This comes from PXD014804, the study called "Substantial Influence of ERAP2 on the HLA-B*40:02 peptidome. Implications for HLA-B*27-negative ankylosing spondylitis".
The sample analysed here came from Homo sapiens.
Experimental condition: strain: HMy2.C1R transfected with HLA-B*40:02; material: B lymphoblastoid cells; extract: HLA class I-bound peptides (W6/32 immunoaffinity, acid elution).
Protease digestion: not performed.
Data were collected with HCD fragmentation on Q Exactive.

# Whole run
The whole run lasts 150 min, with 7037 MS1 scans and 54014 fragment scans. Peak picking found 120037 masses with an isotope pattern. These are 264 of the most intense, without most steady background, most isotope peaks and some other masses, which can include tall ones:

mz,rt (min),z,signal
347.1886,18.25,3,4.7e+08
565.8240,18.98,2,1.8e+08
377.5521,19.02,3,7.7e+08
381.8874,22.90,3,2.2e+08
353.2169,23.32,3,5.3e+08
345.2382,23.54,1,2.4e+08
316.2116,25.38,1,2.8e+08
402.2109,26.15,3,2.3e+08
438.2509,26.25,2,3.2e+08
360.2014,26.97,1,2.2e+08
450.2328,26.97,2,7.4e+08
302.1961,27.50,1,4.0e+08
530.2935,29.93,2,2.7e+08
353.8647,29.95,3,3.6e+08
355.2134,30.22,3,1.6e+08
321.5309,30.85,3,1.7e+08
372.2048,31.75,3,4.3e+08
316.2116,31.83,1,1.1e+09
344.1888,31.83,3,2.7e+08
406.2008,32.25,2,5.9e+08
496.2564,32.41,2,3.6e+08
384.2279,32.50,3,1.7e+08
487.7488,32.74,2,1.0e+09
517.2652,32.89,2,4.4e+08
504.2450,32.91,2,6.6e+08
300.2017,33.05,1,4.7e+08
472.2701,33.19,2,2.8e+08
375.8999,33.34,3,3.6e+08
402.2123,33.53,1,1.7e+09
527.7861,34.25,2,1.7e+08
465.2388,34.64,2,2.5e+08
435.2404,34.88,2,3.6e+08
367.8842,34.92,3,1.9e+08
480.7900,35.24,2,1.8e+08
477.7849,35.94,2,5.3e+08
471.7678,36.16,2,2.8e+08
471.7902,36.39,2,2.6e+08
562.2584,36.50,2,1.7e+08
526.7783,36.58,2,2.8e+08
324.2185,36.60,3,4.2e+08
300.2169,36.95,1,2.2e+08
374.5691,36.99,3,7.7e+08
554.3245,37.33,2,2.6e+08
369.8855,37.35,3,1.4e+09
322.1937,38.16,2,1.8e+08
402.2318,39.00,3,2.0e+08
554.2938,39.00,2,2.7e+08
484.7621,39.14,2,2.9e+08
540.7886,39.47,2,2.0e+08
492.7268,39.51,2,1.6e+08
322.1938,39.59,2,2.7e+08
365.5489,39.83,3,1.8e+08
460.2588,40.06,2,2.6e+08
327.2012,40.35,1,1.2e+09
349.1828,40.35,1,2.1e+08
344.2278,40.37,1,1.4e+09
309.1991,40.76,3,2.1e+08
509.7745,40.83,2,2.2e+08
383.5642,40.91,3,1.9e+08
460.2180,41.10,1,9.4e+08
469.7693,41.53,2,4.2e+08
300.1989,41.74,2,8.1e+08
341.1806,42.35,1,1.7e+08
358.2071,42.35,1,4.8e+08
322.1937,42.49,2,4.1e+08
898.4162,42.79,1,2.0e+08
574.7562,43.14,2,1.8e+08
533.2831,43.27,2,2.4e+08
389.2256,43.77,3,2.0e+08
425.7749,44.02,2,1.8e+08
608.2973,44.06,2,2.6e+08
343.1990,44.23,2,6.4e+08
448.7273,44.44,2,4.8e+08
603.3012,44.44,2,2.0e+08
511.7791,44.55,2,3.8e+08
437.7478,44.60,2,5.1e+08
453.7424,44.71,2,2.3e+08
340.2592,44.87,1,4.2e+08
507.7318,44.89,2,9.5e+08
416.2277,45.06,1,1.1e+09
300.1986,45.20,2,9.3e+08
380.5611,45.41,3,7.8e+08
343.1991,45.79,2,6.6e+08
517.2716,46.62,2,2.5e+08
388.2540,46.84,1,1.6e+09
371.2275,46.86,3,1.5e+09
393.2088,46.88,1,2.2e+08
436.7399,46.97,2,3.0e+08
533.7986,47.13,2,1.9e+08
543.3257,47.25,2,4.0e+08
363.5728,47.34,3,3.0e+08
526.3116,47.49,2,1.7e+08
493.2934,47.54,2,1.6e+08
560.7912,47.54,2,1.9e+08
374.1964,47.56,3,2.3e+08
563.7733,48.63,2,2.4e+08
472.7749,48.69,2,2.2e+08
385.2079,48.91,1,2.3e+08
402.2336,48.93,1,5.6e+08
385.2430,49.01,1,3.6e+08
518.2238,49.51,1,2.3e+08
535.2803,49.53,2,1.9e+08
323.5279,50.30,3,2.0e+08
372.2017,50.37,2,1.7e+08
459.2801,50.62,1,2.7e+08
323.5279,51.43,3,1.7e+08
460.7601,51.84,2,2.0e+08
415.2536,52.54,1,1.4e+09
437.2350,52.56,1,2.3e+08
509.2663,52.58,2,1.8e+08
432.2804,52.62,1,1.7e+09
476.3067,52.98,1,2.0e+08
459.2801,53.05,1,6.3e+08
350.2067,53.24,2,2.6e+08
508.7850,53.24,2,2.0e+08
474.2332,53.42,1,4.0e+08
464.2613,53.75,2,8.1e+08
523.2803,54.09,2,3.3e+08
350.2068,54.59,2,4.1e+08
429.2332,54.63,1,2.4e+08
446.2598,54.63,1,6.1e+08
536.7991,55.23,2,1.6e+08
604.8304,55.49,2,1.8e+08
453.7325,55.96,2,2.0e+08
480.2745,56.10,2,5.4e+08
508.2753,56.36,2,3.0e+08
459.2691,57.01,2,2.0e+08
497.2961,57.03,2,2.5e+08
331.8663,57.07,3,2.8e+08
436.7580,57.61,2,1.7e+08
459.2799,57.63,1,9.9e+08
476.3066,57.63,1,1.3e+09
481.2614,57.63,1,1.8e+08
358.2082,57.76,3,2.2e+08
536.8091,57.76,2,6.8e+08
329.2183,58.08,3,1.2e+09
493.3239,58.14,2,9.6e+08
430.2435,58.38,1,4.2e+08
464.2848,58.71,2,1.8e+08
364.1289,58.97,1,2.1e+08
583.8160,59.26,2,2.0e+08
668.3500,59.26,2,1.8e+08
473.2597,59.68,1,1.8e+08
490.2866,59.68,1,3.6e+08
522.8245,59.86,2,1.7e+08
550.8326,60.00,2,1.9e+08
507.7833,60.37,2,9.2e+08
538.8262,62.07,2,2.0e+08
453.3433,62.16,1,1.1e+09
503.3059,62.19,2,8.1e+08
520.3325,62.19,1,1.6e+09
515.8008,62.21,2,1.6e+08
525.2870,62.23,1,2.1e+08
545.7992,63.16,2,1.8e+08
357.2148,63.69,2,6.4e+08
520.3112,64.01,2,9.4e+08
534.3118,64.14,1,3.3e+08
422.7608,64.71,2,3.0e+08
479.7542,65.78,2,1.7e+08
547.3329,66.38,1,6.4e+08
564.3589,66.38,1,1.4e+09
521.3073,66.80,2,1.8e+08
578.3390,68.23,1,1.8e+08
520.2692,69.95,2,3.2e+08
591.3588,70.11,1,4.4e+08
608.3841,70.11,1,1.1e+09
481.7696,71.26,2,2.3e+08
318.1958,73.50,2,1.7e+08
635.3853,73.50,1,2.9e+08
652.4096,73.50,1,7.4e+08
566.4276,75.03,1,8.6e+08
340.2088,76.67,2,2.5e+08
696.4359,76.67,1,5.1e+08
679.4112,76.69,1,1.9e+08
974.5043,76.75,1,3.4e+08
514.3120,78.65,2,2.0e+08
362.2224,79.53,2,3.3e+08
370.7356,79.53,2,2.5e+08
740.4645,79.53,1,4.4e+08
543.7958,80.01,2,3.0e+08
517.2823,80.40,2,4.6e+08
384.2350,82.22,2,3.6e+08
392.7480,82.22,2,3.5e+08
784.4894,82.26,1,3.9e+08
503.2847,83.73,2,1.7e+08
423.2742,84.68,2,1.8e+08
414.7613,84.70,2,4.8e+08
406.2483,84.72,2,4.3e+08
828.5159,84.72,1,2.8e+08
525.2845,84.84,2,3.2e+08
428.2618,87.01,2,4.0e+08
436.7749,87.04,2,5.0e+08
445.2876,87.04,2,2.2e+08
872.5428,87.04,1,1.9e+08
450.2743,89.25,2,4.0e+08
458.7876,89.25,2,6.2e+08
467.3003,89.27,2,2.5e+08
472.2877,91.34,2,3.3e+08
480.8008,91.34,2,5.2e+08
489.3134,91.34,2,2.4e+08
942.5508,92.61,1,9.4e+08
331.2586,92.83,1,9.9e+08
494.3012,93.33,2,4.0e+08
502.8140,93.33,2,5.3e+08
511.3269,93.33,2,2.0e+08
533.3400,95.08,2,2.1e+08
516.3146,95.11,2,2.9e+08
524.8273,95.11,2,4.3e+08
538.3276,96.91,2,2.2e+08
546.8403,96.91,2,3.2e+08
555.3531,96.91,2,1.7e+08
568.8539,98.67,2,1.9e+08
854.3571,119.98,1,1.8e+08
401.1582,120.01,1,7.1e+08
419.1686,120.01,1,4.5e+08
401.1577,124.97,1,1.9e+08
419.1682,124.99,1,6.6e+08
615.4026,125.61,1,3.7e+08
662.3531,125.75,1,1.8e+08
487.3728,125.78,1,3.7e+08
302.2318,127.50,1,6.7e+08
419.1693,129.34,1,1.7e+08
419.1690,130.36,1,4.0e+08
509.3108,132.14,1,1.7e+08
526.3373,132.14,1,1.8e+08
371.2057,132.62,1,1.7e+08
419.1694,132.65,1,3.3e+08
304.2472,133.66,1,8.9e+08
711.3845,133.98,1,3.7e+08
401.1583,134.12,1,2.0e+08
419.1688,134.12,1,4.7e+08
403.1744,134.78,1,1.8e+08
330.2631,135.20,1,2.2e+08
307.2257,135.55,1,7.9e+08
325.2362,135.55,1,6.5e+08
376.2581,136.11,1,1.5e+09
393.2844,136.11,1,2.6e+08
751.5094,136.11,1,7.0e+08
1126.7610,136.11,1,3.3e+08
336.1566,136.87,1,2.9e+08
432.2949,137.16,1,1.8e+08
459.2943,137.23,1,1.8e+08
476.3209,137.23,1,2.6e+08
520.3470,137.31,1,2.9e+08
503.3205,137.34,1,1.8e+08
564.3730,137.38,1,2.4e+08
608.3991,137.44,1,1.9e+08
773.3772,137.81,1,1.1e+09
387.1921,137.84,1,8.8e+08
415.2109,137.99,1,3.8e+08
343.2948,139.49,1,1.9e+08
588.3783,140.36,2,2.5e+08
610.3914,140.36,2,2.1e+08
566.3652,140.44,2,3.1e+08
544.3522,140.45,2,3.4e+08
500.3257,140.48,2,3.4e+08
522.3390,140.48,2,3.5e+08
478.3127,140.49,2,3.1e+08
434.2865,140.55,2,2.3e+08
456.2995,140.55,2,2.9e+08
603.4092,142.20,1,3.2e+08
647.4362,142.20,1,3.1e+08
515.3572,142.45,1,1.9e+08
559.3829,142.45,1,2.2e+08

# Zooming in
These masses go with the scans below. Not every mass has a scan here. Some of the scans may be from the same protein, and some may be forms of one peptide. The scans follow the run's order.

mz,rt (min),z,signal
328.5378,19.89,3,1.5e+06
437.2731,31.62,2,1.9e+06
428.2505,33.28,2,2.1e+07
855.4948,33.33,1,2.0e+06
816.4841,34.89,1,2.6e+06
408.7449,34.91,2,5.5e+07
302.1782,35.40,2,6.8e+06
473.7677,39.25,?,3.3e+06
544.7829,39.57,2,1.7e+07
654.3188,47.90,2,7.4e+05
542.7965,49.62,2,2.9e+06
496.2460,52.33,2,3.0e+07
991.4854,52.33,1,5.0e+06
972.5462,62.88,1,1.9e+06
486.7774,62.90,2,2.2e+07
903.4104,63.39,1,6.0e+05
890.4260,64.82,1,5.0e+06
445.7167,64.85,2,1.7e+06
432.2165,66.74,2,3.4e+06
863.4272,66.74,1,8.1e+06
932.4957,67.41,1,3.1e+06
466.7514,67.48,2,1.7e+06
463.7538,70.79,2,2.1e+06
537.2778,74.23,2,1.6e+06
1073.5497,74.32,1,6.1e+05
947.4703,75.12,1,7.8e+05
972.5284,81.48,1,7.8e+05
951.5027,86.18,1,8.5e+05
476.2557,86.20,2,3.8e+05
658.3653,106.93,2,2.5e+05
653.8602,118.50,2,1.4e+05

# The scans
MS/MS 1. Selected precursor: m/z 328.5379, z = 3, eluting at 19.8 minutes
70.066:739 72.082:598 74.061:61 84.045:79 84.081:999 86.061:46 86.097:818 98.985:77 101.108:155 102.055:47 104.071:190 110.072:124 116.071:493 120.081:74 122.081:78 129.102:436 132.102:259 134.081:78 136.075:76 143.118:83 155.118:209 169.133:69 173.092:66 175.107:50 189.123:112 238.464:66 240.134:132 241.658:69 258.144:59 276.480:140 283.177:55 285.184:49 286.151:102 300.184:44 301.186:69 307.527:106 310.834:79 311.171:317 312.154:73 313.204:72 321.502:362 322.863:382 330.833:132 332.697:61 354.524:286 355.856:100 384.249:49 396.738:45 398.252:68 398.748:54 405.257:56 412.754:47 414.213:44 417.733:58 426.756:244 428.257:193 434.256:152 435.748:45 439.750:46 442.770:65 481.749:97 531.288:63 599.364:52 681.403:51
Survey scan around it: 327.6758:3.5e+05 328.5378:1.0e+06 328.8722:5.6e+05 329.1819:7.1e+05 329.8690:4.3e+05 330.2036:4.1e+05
Annotation: 70.066 = immonium P; 72.082 = immonium V; 84.045 = immonium E-H2O; 84.081 = immonium K-NH3; 86.097 = immonium L/I; 101.108 = a1; 102.055 = immonium E; 175.107 = y2; 240.134 = b2-H2O; 258.144 = b2; 283.177 = PGK internal; 322.863 = precursor-NH3³⁺; 396.738 = b7-NH3²⁺; 405.257 = b7²⁺; 428.257 = y8²⁺; 681.403 = b6
Possible sequences:
  KERIPGKGV (very likely, 95%)
Protein: Histone-lysine N-methyltransferase SETDB1 (SETDB1, Q15047)

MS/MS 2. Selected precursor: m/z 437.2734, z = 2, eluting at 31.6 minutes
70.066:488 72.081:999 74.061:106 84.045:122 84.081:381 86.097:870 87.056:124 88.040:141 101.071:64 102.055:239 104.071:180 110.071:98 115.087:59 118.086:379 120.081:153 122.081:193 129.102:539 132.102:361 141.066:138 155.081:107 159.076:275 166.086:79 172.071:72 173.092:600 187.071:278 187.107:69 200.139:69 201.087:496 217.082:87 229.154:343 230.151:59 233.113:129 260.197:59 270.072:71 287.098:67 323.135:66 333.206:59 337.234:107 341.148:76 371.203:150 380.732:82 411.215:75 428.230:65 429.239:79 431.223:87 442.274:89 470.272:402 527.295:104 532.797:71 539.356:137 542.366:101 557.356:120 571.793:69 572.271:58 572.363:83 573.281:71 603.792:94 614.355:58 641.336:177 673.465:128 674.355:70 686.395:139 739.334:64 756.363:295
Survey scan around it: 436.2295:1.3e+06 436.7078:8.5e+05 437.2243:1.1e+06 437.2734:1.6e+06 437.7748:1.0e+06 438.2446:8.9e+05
Annotation: 74.061 = immonium T; 84.045 = immonium E-H2O; 84.081 = immonium K-NH3; 86.097 = immonium L/I; 102.055 = immonium E; 132.102 = y1; 173.092 = a2; 201.087 = b2; 229.154 = y4-NH3²⁺; 260.197 = y2; 337.234 = y6²⁺; 614.355 = b6; 673.465 = y6
Possible sequences:
  AEAKITKL (likely, 75%)
Protein: Zinc finger C3H1 domain-containing protein (ZFC3H1, O60293), if the peptide is right

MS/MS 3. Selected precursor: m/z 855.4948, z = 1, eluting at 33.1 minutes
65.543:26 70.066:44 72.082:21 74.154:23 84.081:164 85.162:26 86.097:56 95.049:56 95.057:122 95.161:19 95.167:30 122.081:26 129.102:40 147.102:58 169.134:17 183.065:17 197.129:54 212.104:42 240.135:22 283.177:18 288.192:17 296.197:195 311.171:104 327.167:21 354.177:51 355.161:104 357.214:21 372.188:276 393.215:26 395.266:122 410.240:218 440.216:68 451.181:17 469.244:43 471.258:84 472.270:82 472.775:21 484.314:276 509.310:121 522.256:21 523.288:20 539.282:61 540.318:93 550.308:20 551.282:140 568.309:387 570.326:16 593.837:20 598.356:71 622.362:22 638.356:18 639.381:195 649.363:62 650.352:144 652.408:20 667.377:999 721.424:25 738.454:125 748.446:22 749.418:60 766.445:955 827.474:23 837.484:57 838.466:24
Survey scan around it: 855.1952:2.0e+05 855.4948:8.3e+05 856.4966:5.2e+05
Annotation: 70.066 = immonium P; 72.082 = immonium V; 84.081 = immonium K-NH3; 169.134 = PV-CO internal; 197.129 = PV internal; 212.104 = NP internal; 288.192 = y3; 296.197 = PVV internal; 311.171 = NPV internal; 372.188 = b3; 395.266 = PVVV internal; 410.240 = NPVV internal; 440.216 = ENPV internal; 469.244 = b4; 484.314 = y5; 540.318 = a5; 551.282 = b5-NH3; 568.309 = b5; 598.356 = y6; 639.381 = a6; 649.363 = b6-H2O; 650.352 = b6-NH3; 667.377 = b6; 738.454 = a7; 749.418 = b7-NH3; 766.445 = b7; 837.484 = precursor-H2O; 838.466 = precursor-NH3
Possible sequences:
  KENPVVVA (near certain, 99%)
Protein: AN1-type zinc finger protein 5 (ZFAND5, O76080)

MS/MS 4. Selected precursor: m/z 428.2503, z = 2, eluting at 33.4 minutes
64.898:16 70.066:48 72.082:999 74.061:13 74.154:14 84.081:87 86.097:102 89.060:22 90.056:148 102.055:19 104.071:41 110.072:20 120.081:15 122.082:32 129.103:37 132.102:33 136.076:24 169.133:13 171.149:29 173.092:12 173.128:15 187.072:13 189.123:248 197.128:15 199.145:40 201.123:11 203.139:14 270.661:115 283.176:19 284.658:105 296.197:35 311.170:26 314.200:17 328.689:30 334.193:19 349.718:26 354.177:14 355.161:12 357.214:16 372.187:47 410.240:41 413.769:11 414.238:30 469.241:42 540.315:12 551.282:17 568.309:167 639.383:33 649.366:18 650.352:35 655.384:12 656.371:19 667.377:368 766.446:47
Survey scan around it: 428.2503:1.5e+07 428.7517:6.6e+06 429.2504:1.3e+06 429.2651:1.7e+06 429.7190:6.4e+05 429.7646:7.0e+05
The same neutral mass as scan 3, in a different charge state and at about the same time. Shared peaks include scan 3's b3, b4, b5, b6 and b7.
Annotation: 70.066 = immonium P; 72.082 = immonium V; 84.081 = immonium K-NH3; 90.056 = y1; 102.055 = immonium E; 169.133 = PV-CO internal; 171.149 = VV-CO internal; 189.123 = y2; 197.128 = PV internal; 199.145 = VV internal; 284.658 = b5²⁺; 296.197 = PVV internal; 311.170 = NPV internal; 334.193 = b6²⁺; 354.177 = b3-H2O; 355.161 = b3-NH3; 372.187 = b3; 410.240 = NPVV internal; 469.241 = b4; 540.315 = a5; 551.282 = b5-NH3; 568.309 = b5; 639.383 = a6; 649.366 = b6-H2O; 650.352 = b6-NH3; 667.377 = b6; 766.446 = b7
Possible sequences:
  KENPVVVA (near certain, 99%)
Protein: AN1-type zinc finger protein 5 (ZFAND5, O76080)

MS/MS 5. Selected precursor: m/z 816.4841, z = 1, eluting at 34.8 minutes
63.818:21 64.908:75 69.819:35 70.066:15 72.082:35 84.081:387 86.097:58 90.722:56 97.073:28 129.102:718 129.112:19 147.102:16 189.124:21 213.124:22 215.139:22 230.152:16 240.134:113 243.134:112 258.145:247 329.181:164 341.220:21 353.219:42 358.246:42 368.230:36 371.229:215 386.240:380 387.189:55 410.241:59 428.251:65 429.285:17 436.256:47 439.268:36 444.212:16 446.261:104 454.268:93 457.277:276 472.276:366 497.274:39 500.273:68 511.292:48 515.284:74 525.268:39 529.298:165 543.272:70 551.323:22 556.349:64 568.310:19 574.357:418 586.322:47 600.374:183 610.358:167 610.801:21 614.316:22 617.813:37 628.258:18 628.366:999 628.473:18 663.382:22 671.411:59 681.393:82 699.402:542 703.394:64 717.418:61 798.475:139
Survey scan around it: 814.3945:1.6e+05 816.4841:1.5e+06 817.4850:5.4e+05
Annotation: 72.082 = immonium V; 84.081 = immonium K-NH3; 86.097 = immonium L/I; 189.124 = y2; 215.139 = a2; 230.152 = KT internal; 240.134 = EK-H2O internal; 243.134 = b2; 258.145 = EK internal; 329.181 = TGVA internal; 371.229 = b3; 386.240 = KTGV internal; 428.251 = y5-H2O; 446.261 = y5; 454.268 = b4-H2O; 472.276 = b4; 511.292 = b5-H2O; 529.298 = b5; 556.349 = y6-H2O; 574.357 = y6; 600.374 = a6; 610.358 = b6-H2O; 628.366 = b6; 671.411 = a7; 681.393 = b7-H2O; 699.402 = b7; 703.394 = y7; 798.475 = precursor-H2O
Possible sequences:
  LEKTGVAV (near certain, 99%)
Protein: Filamin-A (FLNA, P21333)

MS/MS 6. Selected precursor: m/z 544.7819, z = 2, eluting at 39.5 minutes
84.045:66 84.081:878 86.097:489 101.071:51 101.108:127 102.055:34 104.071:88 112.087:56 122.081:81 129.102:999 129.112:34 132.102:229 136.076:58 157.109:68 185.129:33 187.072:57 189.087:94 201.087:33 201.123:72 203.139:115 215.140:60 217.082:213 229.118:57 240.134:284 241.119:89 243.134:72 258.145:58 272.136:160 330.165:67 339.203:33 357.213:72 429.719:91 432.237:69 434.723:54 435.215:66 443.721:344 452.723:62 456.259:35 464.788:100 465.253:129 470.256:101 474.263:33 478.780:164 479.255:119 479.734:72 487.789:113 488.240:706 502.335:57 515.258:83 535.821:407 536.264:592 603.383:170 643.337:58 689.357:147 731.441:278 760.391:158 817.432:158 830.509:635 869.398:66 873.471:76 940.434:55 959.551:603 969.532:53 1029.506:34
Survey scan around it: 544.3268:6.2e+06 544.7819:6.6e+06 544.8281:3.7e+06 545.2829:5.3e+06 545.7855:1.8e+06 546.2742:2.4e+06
Annotation: 84.045 = immonium Q-NH3; 86.097 = immonium L/I; 101.071 = immonium Q; 112.087 = immonium R-NH3; 129.112 = a1; 132.102 = y1; 185.129 = y2-H2O; 203.139 = y2; 272.136 = b2; 443.721 = b7²⁺; 817.432 = y7; 869.398 = b7-NH3; 940.434 = b8-NH3
Possible sequences:
  RDWQSGRAL (very likely, 85%)
Protein: Filamin-A (FLNA, P21333)

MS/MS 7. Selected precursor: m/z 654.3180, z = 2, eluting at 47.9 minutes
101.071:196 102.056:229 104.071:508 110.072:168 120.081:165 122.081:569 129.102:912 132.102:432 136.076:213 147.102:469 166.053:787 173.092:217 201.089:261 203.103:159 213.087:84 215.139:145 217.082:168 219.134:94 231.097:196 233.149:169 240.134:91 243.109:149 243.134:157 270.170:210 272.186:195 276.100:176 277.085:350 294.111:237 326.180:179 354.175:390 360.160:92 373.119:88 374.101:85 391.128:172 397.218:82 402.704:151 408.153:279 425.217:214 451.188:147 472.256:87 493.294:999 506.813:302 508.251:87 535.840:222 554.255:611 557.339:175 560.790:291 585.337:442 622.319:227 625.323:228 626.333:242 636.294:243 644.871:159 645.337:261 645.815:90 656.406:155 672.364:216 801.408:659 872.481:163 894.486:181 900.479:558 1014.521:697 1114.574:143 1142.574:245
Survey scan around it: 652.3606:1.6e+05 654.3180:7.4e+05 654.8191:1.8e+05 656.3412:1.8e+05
Annotation: 101.071 = immonium Q; 102.056 = immonium E; 166.053 = y1; 276.100 = y2-H2O; 277.085 = y2-NH3; 294.111 = y2; 391.128 = y3-NH3; 408.153 = y3; 472.256 = b4; 557.339 = a5; 585.337 = b5; 622.319 = precursor-CH4SO²⁺; 672.364 = b6; 801.408 = b7; 872.481 = a8; 900.479 = b8; 1014.521 = b9; 1142.574 = b10
Possible sequences:
  RDISISEVNQM[Oxidation] (near certain, 99%)
Protein: Phosphatidylinositol N-acetylglucosaminyltransferase subunit P (PIGP, P57054)

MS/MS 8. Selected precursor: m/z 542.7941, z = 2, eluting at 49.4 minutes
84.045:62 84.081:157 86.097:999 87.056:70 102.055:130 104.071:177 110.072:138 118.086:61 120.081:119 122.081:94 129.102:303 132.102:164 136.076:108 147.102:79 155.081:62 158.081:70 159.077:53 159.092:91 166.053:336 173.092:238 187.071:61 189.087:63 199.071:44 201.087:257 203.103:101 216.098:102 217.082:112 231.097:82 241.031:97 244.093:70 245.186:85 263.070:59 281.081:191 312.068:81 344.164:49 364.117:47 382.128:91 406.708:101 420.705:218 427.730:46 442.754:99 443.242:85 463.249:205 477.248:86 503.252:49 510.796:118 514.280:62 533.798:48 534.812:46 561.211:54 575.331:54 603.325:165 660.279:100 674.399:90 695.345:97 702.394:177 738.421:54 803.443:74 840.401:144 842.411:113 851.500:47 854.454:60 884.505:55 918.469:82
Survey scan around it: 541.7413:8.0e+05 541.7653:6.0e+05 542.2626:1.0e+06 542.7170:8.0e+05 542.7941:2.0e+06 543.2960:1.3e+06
Annotation: 84.045 = immonium E-H2O; 84.081 = immonium K-NH3; 86.097 = immonium L/I; 87.056 = immonium N; 102.055 = immonium E; 110.072 = immonium H; 132.102 = y1; 173.092 = a2; 201.087 = b2; 245.186 = y2; 420.705 = b7²⁺; 442.754 = y7²⁺; 477.248 = b8²⁺; 510.796 = precursor-CH4SO²⁺; 840.401 = b7; 884.505 = y7
Possible sequences:
  AENKLM[Oxidation]HIL (very likely, 90%)
Protein: Breast cancer type 2 susceptibility protein (BRCA2, P51587)
Likely also present: REFAVVTDM[Oxidation] [z=2] - 166.053 = y1; 281.081 = y2; 382.128 = y3; 603.325 = b5; 702.394 = b6; 803.443 = b7; 918.469 = b8

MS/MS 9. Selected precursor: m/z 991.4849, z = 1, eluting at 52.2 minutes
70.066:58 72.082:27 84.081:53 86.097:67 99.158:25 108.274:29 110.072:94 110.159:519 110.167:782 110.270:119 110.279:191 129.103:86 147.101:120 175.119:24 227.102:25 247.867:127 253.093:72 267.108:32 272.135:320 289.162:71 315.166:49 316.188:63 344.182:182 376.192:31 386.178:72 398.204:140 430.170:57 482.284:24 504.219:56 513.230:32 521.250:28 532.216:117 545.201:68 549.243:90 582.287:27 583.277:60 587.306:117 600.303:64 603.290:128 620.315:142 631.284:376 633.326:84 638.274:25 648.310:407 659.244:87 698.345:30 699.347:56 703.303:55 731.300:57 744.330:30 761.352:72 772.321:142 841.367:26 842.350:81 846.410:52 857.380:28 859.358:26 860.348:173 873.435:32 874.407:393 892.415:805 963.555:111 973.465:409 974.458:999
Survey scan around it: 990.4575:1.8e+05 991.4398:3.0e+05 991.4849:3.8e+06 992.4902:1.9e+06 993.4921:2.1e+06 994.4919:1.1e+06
Annotation: 70.066 = immonium P; 72.082 = immonium V; 272.135 = b2; 344.182 = y3; 386.178 = b3; 521.250 = a4; 532.216 = b4-NH3; 549.243 = b4; 620.315 = a5; 631.284 = b5-NH3; 648.310 = b5; 846.410 = a7; 857.380 = b7-NH3; 874.407 = b7; 974.458 = precursor-NH3
Possible sequences:
  RDNYVPEV (near certain, 98%)
Protein: Small ribosomal subunit protein eS17 (RPS17, P08708)

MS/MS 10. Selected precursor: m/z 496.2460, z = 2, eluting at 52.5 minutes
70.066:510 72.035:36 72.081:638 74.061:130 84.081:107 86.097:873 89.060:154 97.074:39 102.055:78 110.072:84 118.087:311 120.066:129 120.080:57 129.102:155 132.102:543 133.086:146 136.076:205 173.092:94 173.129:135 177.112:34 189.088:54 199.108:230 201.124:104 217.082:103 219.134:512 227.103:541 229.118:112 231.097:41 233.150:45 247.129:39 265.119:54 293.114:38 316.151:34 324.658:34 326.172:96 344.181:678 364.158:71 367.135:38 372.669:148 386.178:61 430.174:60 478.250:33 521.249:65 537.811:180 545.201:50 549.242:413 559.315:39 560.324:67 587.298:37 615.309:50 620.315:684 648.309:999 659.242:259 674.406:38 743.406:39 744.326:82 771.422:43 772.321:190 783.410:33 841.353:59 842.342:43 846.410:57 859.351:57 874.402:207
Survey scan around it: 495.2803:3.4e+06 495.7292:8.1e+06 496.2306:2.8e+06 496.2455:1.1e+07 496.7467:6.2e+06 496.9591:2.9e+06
Same neutral mass as scan 9, at another charge and at about the same time. The peaks in common include that scan's b3, b4, b5, b7 and y3.
Annotation: 70.066 = immonium P; 72.081 = immonium V; 102.055 = immonium E; 118.087 = y1; 136.076 = immonium Y; 229.118 = y2-H2O; 247.129 = y2; 324.658 = b5²⁺; 326.172 = y3-H2O; 344.181 = y3; 386.178 = b3; 521.249 = a4; 549.242 = b4; 620.315 = a5; 648.309 = b5; 846.410 = a7; 874.402 = b7
Possible sequences:
  RDNYVPEV (near certain, 98%)
Protein: Small ribosomal subunit protein eS17 (RPS17, P08708)

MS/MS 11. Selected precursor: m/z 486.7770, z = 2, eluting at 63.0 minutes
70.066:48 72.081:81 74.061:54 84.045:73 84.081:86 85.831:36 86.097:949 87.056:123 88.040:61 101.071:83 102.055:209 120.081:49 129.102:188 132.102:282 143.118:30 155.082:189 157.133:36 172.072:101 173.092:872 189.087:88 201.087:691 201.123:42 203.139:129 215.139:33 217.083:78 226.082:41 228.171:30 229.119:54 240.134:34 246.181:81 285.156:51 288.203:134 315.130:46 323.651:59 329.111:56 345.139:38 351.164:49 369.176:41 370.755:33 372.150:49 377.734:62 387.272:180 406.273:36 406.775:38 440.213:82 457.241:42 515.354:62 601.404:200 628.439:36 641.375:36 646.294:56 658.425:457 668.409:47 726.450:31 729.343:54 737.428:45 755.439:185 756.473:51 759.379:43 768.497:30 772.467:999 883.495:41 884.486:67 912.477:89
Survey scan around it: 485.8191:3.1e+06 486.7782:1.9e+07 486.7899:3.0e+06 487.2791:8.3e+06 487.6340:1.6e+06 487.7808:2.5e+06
Annotation: 72.081 = immonium V; 74.061 = immonium T; 84.045 = immonium E-H2O; 86.097 = immonium L/I; 87.056 = immonium N; 102.055 = immonium E; 132.102 = y1; 172.072 = NG internal; 173.092 = a2; 201.087 = b2; 201.123 = TV internal; 215.139 = LT internal; 285.156 = NGL internal; 288.203 = y2; 315.130 = b3; 372.150 = b4; 377.734 = y7-H2O²⁺; 387.272 = y3; 601.404 = y5; 658.425 = y6; 755.439 = y7-NH3; 772.467 = y7; 883.495 = y8-H2O; 884.486 = y8-NH3
Possible sequences:
  AENGLTVRL (near certain, 99%)
Protein: General transcription factor 3C polypeptide 1 (GTF3C1, Q12789)

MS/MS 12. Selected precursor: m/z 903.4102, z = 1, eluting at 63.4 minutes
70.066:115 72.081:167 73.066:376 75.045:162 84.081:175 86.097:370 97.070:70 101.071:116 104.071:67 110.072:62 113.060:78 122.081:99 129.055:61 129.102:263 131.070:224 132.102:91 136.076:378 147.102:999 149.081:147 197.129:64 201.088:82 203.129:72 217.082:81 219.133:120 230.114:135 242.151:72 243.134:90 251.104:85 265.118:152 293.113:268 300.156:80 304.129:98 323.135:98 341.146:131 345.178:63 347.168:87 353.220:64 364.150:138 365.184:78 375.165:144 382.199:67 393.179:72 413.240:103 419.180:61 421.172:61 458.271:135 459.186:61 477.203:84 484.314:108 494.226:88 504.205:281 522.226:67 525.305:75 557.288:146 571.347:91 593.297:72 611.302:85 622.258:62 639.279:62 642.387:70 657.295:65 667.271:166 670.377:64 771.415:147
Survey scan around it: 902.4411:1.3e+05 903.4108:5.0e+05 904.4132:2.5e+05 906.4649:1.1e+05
Annotation: 86.097 = immonium L/I; 132.102 = y1; 136.076 = immonium Y; 219.133 = y2; 230.114 = AGT internal; 265.118 = a2; 293.113 = b2; 364.150 = b3; 382.199 = y3; 393.179 = a4; 421.172 = b4; 494.226 = a5; 504.205 = b5-H2O; 522.226 = b5; 593.297 = y6-H2O; 611.302 = y6; 667.271 = b6-H2O
Possible sequences:
  YEAGTYSL (near certain, 99%)
Protein: Filamin-A (FLNA, P21333)

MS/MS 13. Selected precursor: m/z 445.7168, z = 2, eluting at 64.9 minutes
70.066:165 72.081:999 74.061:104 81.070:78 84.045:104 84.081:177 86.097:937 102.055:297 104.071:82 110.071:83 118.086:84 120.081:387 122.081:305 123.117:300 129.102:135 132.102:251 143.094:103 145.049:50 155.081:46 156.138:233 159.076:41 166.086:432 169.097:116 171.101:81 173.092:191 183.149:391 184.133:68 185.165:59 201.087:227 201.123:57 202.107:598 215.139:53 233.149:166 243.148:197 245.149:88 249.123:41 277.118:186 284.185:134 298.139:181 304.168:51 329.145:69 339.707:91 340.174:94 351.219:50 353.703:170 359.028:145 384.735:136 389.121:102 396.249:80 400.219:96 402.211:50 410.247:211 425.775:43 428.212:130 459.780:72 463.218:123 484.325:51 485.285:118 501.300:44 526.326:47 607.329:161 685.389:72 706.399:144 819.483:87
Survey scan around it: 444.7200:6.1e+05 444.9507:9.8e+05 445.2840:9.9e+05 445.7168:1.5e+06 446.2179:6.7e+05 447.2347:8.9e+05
Annotation: 70.066 = immonium P; 72.081 = immonium V; 84.045 = immonium E-H2O; 102.055 = immonium E; 120.081 = immonium F; 166.086 = y1; 173.092 = a2; 201.087 = b2; 277.118 = y2-H2O; 298.139 = PAE internal; 329.145 = b4; 400.219 = a5; 428.212 = b5; 463.218 = y4
Possible sequences:
  AEAGVPAEF (near certain, 98%)
Protein: Filamin-A (FLNA, P21333)

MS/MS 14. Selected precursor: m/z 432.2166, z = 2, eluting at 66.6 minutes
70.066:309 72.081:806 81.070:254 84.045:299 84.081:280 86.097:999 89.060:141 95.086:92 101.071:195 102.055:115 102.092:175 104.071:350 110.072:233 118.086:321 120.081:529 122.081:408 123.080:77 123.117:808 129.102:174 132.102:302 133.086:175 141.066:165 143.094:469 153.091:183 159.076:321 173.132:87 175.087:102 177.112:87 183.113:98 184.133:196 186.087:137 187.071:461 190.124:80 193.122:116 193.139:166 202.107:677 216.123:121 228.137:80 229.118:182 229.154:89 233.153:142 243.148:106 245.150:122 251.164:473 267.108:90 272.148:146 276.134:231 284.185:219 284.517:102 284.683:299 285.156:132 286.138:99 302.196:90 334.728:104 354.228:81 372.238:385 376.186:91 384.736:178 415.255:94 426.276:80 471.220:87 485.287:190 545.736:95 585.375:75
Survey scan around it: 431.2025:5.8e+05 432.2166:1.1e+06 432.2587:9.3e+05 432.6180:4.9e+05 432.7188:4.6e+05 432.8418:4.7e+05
Annotation: 72.081 = immonium V; 84.045 = immonium E-H2O; 101.071 = immonium Q; 102.055 = immonium E; 118.086 = y1; 120.081 = immonium F; 159.076 = a2; 187.071 = b2; 228.137 = y2-H2O; 229.118 = y2-NH3; 286.138 = b3; 376.186 = y3-NH3; 471.220 = b5
Possible sequences:
  GEVGQFQV (very likely, 85%)
Protein: Filamin-A (FLNA, P21333)

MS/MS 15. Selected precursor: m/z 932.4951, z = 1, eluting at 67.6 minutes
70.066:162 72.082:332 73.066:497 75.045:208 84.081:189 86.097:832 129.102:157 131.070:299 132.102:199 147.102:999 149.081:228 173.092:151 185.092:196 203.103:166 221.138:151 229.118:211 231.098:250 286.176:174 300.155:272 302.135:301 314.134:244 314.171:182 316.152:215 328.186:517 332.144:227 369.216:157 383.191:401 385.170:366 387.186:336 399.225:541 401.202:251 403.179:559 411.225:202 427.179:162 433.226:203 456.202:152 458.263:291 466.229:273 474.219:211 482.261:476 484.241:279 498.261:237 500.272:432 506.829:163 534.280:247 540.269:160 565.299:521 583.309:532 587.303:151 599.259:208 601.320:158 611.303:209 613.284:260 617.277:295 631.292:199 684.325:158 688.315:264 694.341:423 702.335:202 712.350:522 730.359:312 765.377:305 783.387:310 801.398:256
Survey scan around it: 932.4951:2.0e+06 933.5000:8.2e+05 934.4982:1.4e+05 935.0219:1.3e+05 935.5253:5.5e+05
Annotation: 72.082 = immonium V; 86.097 = immonium L/I; 132.102 = y1; 286.176 = IAT internal; 300.155 = DIA internal; 302.135 = TEA internal; 314.134 = TTE-H2O internal; 314.171 = y3-H2O; 328.186 = b3; 332.144 = TTE internal; 399.225 = b4; 401.202 = DIAT internal; 403.179 = ATTE internal; 433.226 = y4; 482.261 = b5-H2O; 500.272 = b5; 534.280 = y5; 583.309 = b6-H2O; 587.303 = y6-H2O; 601.320 = b6; 712.350 = b7-H2O; 730.359 = b7; 783.387 = b8-H2O; 801.398 = b8
Possible sequences:
  VDIATTEAL (near certain, 99%)
Protein: Interferon-induced GTP-binding protein Mx1 (MX1, P20591) (or a close relative)

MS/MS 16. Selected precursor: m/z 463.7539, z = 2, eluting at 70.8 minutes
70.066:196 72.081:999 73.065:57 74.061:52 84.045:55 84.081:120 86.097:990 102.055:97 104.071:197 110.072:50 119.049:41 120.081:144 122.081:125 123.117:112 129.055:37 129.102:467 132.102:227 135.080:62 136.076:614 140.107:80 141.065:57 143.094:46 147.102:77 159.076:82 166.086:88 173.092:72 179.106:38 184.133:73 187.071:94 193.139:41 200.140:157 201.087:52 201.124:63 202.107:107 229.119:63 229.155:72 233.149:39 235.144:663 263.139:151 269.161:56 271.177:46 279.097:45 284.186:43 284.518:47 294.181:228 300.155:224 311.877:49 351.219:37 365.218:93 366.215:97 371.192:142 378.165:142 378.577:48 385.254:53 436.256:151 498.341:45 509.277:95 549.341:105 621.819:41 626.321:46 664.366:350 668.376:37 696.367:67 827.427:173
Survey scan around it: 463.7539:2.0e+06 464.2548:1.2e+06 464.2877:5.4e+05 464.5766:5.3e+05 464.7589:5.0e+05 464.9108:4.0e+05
Annotation: 72.081 = immonium V; 84.081 = immonium K-NH3; 86.097 = immonium L/I; 120.081 = immonium F; 136.076 = immonium Y; 166.086 = y1; 200.140 = AK internal; 201.124 = DI-CO internal; 229.119 = DI internal; 235.144 = a2; 263.139 = b2; 271.177 = AAK internal; 279.097 = YD internal; 294.181 = y2; 300.155 = DIA internal; 365.218 = y3; 371.192 = DIAA internal; 378.165 = b3; 436.256 = y4; 549.341 = y5; 664.366 = y6; 827.427 = y7
Possible sequences:
  VYDIAAKF (near certain, 99%)
Protein: Alkyldihydroxyacetonephosphate synthase, peroxisomal (AGPS, O00116)

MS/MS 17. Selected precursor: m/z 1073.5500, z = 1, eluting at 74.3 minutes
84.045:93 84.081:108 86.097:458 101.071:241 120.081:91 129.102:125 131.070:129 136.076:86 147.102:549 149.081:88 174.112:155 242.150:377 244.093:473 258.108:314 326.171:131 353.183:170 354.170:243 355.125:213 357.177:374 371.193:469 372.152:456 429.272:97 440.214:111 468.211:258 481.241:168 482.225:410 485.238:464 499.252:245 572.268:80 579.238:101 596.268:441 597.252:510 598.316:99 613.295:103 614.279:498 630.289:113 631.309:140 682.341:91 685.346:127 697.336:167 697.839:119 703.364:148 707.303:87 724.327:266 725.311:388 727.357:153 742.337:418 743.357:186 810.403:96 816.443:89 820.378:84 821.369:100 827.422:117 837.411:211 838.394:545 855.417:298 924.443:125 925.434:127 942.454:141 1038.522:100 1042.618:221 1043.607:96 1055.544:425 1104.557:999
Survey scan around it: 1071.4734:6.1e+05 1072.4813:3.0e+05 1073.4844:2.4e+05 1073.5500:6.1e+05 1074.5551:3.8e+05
Annotation: 84.045 = immonium E-H2O; 86.097 = immonium L/I; 101.071 = a1; 242.150 = IQ internal; 244.093 = QD internal; 258.108 = b2; 357.177 = IQD internal; 371.193 = b3; 372.152 = QDQ internal; 481.241 = b4-H2O; 482.225 = b4-NH3; 485.238 = IQDQ internal; 499.252 = b4; 596.268 = b5-H2O; 597.252 = b5-NH3; 614.279 = b5; 685.346 = y6-H2O; 703.364 = y6; 724.327 = b6-H2O; 725.311 = b6-NH3; 742.337 = b6; 816.443 = y7; 827.422 = a7; 837.411 = b7-H2O; 838.394 = b7-NH3; 855.417 = b7; 924.443 = b8-H2O; 925.434 = b8-NH3; 942.454 = b8; 1055.544 = precursor-H2O
Possible sequences:
  QEIQDQLSL (near certain, 99%)
Protein: Interferon-induced GTP-binding protein Mx1 (MX1, P20591)

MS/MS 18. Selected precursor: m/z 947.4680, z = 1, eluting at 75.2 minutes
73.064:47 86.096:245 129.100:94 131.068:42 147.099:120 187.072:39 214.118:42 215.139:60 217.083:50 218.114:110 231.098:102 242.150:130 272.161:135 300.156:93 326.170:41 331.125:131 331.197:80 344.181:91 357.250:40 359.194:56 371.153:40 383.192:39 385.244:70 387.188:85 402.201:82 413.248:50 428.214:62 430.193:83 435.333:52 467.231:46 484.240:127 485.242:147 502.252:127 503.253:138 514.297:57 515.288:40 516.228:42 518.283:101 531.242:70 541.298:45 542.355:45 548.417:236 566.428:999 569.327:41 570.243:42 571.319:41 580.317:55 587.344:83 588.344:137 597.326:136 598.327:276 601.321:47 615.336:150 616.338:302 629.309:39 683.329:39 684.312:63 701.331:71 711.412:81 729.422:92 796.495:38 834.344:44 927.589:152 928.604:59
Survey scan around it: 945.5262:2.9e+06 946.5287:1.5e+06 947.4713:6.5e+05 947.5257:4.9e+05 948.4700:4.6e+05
Annotation: 86.096 = immonium L/I; 217.083 = b2; 331.125 = b3; 402.201 = a4; 430.193 = b4; 518.283 = y5; 531.242 = b5
Possible sequences:
  SENVTGLDL (very likely, 90%)
Protein: CCR4-NOT transcription complex subunit 2 (CNOT2, Q9NZN8)

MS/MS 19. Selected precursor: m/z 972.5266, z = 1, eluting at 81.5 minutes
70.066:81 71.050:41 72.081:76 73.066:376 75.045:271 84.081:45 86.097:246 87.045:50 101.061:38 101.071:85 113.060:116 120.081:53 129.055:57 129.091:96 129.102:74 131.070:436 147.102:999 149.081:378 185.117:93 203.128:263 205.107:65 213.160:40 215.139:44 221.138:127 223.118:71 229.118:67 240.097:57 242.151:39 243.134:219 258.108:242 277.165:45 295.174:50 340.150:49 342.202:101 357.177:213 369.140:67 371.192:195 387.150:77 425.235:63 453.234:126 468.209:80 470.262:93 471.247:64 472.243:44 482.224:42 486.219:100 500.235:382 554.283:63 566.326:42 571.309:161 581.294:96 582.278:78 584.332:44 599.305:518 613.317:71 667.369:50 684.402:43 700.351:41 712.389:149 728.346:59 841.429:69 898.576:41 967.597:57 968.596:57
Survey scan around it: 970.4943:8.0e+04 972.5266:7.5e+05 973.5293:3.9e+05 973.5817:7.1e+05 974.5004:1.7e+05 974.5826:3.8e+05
Annotation: 72.081 = immonium V; 86.097 = immonium L/I; 101.071 = immonium Q; 215.139 = a2; 243.134 = b2; 342.202 = EVI internal; 357.177 = QEV internal; 369.140 = EQE-H2O internal; 371.192 = b3; 387.150 = EQE internal; 470.262 = QEVI internal; 471.247 = EVIE internal; 472.243 = a4; 482.224 = b4-H2O; 486.219 = EQEV internal; 500.235 = b4; 571.309 = a5; 581.294 = b5-H2O; 582.278 = b5-NH3; 584.332 = y5-H2O; 599.305 = b5; 712.389 = b6; 841.429 = b7
Possible sequences:
  LEQEVIEL (toss-up, 55%)
  IDQIELEL (toss-up, 45%)
Protein: Progesterone-induced-blocking factor 1 (PIBF1, Q8WXW3), if the peptide is right

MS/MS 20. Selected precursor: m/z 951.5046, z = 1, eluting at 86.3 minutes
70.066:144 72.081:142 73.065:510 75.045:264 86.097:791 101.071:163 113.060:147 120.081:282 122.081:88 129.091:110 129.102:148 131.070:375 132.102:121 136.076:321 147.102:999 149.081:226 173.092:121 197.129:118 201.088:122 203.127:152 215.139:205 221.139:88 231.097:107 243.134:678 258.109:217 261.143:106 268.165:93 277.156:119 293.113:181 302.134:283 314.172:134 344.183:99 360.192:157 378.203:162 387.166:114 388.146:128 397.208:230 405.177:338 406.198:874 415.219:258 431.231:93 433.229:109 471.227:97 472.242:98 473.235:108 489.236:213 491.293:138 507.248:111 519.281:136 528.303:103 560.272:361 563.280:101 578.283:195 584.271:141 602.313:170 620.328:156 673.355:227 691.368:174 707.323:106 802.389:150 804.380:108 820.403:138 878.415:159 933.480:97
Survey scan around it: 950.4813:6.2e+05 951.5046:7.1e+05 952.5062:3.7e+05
Annotation: 86.097 = immonium L/I; 132.102 = y1; 136.076 = immonium Y; 215.139 = a2; 243.134 = b2; 261.143 = y2; 302.134 = TAE internal; 314.172 = y3-H2O; 378.203 = a3; 406.198 = b3; 415.219 = y4-H2O; 433.229 = y4; 507.248 = EYLT internal; 519.281 = b4; 528.303 = y5-H2O; 602.313 = b5-H2O; 620.328 = b5; 673.355 = b6-H2O; 691.368 = b6; 802.389 = b7-H2O; 820.403 = b7
Possible sequences:
  LEYLTAEI (near certain, 99%)
Protein: Histone H2A type 2-A (H2AC18, Q6FI13) (or a close relative)

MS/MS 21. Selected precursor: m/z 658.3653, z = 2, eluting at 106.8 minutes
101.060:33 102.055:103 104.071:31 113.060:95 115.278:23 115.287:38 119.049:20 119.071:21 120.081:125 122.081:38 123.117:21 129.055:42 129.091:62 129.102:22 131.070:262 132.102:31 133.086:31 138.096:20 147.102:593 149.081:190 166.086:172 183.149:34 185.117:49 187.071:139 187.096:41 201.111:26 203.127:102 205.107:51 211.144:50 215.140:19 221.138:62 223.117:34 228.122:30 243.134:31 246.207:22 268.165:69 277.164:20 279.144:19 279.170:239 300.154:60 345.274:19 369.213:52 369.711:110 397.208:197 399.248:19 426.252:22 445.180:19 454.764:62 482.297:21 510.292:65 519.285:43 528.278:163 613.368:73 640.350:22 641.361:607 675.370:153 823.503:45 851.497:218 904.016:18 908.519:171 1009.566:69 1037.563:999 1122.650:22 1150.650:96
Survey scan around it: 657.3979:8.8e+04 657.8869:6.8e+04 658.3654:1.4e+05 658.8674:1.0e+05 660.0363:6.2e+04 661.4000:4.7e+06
Annotation: 102.055 = immonium E; 120.081 = immonium F; 166.086 = y1; 183.149 = IP-CO internal; 187.071 = GE internal; 211.144 = IP internal; 215.140 = EI-CO internal; 243.134 = EI internal; 268.165 = PLG internal; 279.170 = y2; 300.154 = LGE internal; 369.711 = b6²⁺; 397.208 = PLGE internal; 426.252 = b7²⁺; 454.764 = b8²⁺; 510.292 = PLGEL internal; 519.285 = b9²⁺; 528.278 = b4; 613.368 = a5; 641.361 = b5; 675.370 = y6; 823.503 = a7; 851.497 = b7; 908.519 = b8; 1009.566 = a9; 1037.563 = b9; 1122.650 = a10; 1150.650 = b10
Possible sequences:
  REIEIPLGELF (near certain, 99%)
Protein: F-box only protein 41 (FBXO41, Q8TF61)

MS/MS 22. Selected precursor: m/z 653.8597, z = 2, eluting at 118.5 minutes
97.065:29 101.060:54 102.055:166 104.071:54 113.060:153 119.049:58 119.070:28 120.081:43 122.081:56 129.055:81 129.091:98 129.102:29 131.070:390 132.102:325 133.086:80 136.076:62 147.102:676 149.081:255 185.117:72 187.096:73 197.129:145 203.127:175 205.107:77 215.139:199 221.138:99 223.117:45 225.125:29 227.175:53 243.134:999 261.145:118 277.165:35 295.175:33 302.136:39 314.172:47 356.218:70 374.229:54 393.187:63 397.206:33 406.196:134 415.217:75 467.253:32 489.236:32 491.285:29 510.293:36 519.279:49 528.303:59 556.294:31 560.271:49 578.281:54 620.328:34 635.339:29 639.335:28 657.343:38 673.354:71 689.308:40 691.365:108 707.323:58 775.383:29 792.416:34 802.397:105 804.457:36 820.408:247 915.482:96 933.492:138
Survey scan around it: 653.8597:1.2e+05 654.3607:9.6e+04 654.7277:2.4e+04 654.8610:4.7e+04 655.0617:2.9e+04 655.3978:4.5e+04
Relative to scan 20, the neutral mass is about 355.21 Da heavier. Recurring here: scan 20's b2, b3, b4, b5, b6, b7, y1 and y2.
Annotation: 102.055 = immonium E; 132.102 = y1; 136.076 = immonium Y; 215.139 = a2; 225.125 = b2-H2O; 227.175 = IL internal; 243.134 = b2; 261.145 = y2; 302.136 = TAE internal; 314.172 = AEI internal; 356.218 = y3-H2O; 374.229 = y3; 406.196 = b3; 415.217 = LTAE internal; 491.285 = a4; 519.279 = b4; 620.328 = b5; 673.354 = b6-H2O; 691.365 = b6; 792.416 = a7; 802.397 = b7-H2O; 820.408 = b7; 915.482 = b8-H2O; 933.492 = b8
Possible sequences:
  LEYLTAEILEL (near certain, 99%)
Protein: Histone H2A type 2-A (H2AC18, Q6FI13) (or a close relative)

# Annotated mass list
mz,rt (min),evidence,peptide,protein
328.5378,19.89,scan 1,KERIPGKGV,SETDB1
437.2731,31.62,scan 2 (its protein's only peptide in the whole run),AEAKITKL (uncertain),"ZFC3H1, if the peptide is right (rests on one peptide)"
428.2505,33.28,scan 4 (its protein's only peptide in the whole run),KENPVVVA,ZFAND5 (rests on one peptide)
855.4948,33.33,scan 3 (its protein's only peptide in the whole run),KENPVVVA,ZFAND5 (rests on one peptide)
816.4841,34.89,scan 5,LEKTGVAV,FLNA
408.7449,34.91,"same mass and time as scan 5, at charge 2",LEKTGVAV,FLNA
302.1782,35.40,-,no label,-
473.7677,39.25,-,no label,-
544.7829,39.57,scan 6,RDWQSGRAL,FLNA
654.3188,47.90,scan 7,RDISISEVNQM[Oxidation],PIGP
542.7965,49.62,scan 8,AENKLM[Oxidation]HIL,BRCA2
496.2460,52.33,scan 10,RDNYVPEV,RPS17
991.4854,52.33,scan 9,RDNYVPEV,RPS17
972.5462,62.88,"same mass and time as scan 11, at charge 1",AENGLTVRL,GTF3C1
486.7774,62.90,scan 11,AENGLTVRL,GTF3C1
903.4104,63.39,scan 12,YEAGTYSL,FLNA
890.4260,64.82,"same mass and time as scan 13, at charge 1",AEAGVPAEF,FLNA
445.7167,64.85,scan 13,AEAGVPAEF,FLNA
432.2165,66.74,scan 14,GEVGQFQV,FLNA
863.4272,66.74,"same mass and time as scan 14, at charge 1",GEVGQFQV,FLNA
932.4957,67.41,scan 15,VDIATTEAL,MX1 (or a close relative)
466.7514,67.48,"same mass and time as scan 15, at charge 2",VDIATTEAL,MX1 (or a close relative)
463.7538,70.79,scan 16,VYDIAAKF,AGPS
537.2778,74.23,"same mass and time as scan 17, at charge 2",QEIQDQLSL,MX1
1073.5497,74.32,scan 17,QEIQDQLSL,MX1
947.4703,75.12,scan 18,SENVTGLDL,CNOT2
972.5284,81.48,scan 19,LEQEVIEL (uncertain),"PIBF1, if the peptide is right"
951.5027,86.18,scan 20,LEYLTAEI,H2AC18 (or a close relative)
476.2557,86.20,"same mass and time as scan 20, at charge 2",LEYLTAEI,H2AC18 (or a close relative)
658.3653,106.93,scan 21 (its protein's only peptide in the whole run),REIEIPLGELF,FBXO41 (rests on one peptide)
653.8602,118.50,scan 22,LEYLTAEILEL,H2AC18 (or a close relative)

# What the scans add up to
- Scans 5, 6, 12, 13 and 14: 5 peptides of Filamin-A (FLNA, P21333). These scans cover residues 190-198, 682-689, 1176-1183, 1417-1424 and 2251-2259 of its 2647 residues.
- Scans 15 and 17: 2 peptides of Interferon-induced GTP-binding protein Mx1 (MX1, P20591). These scans cover residues 221-229 and 284-292 of its 662 residues. 1 of the peptides could also come from a close relative.
- Scans 20 and 22: 2 peptides of Histone H2A type 2-A (H2AC18, Q6FI13). These scans cover residues 56-66 of its 130 residues. Each could also come from a close relative.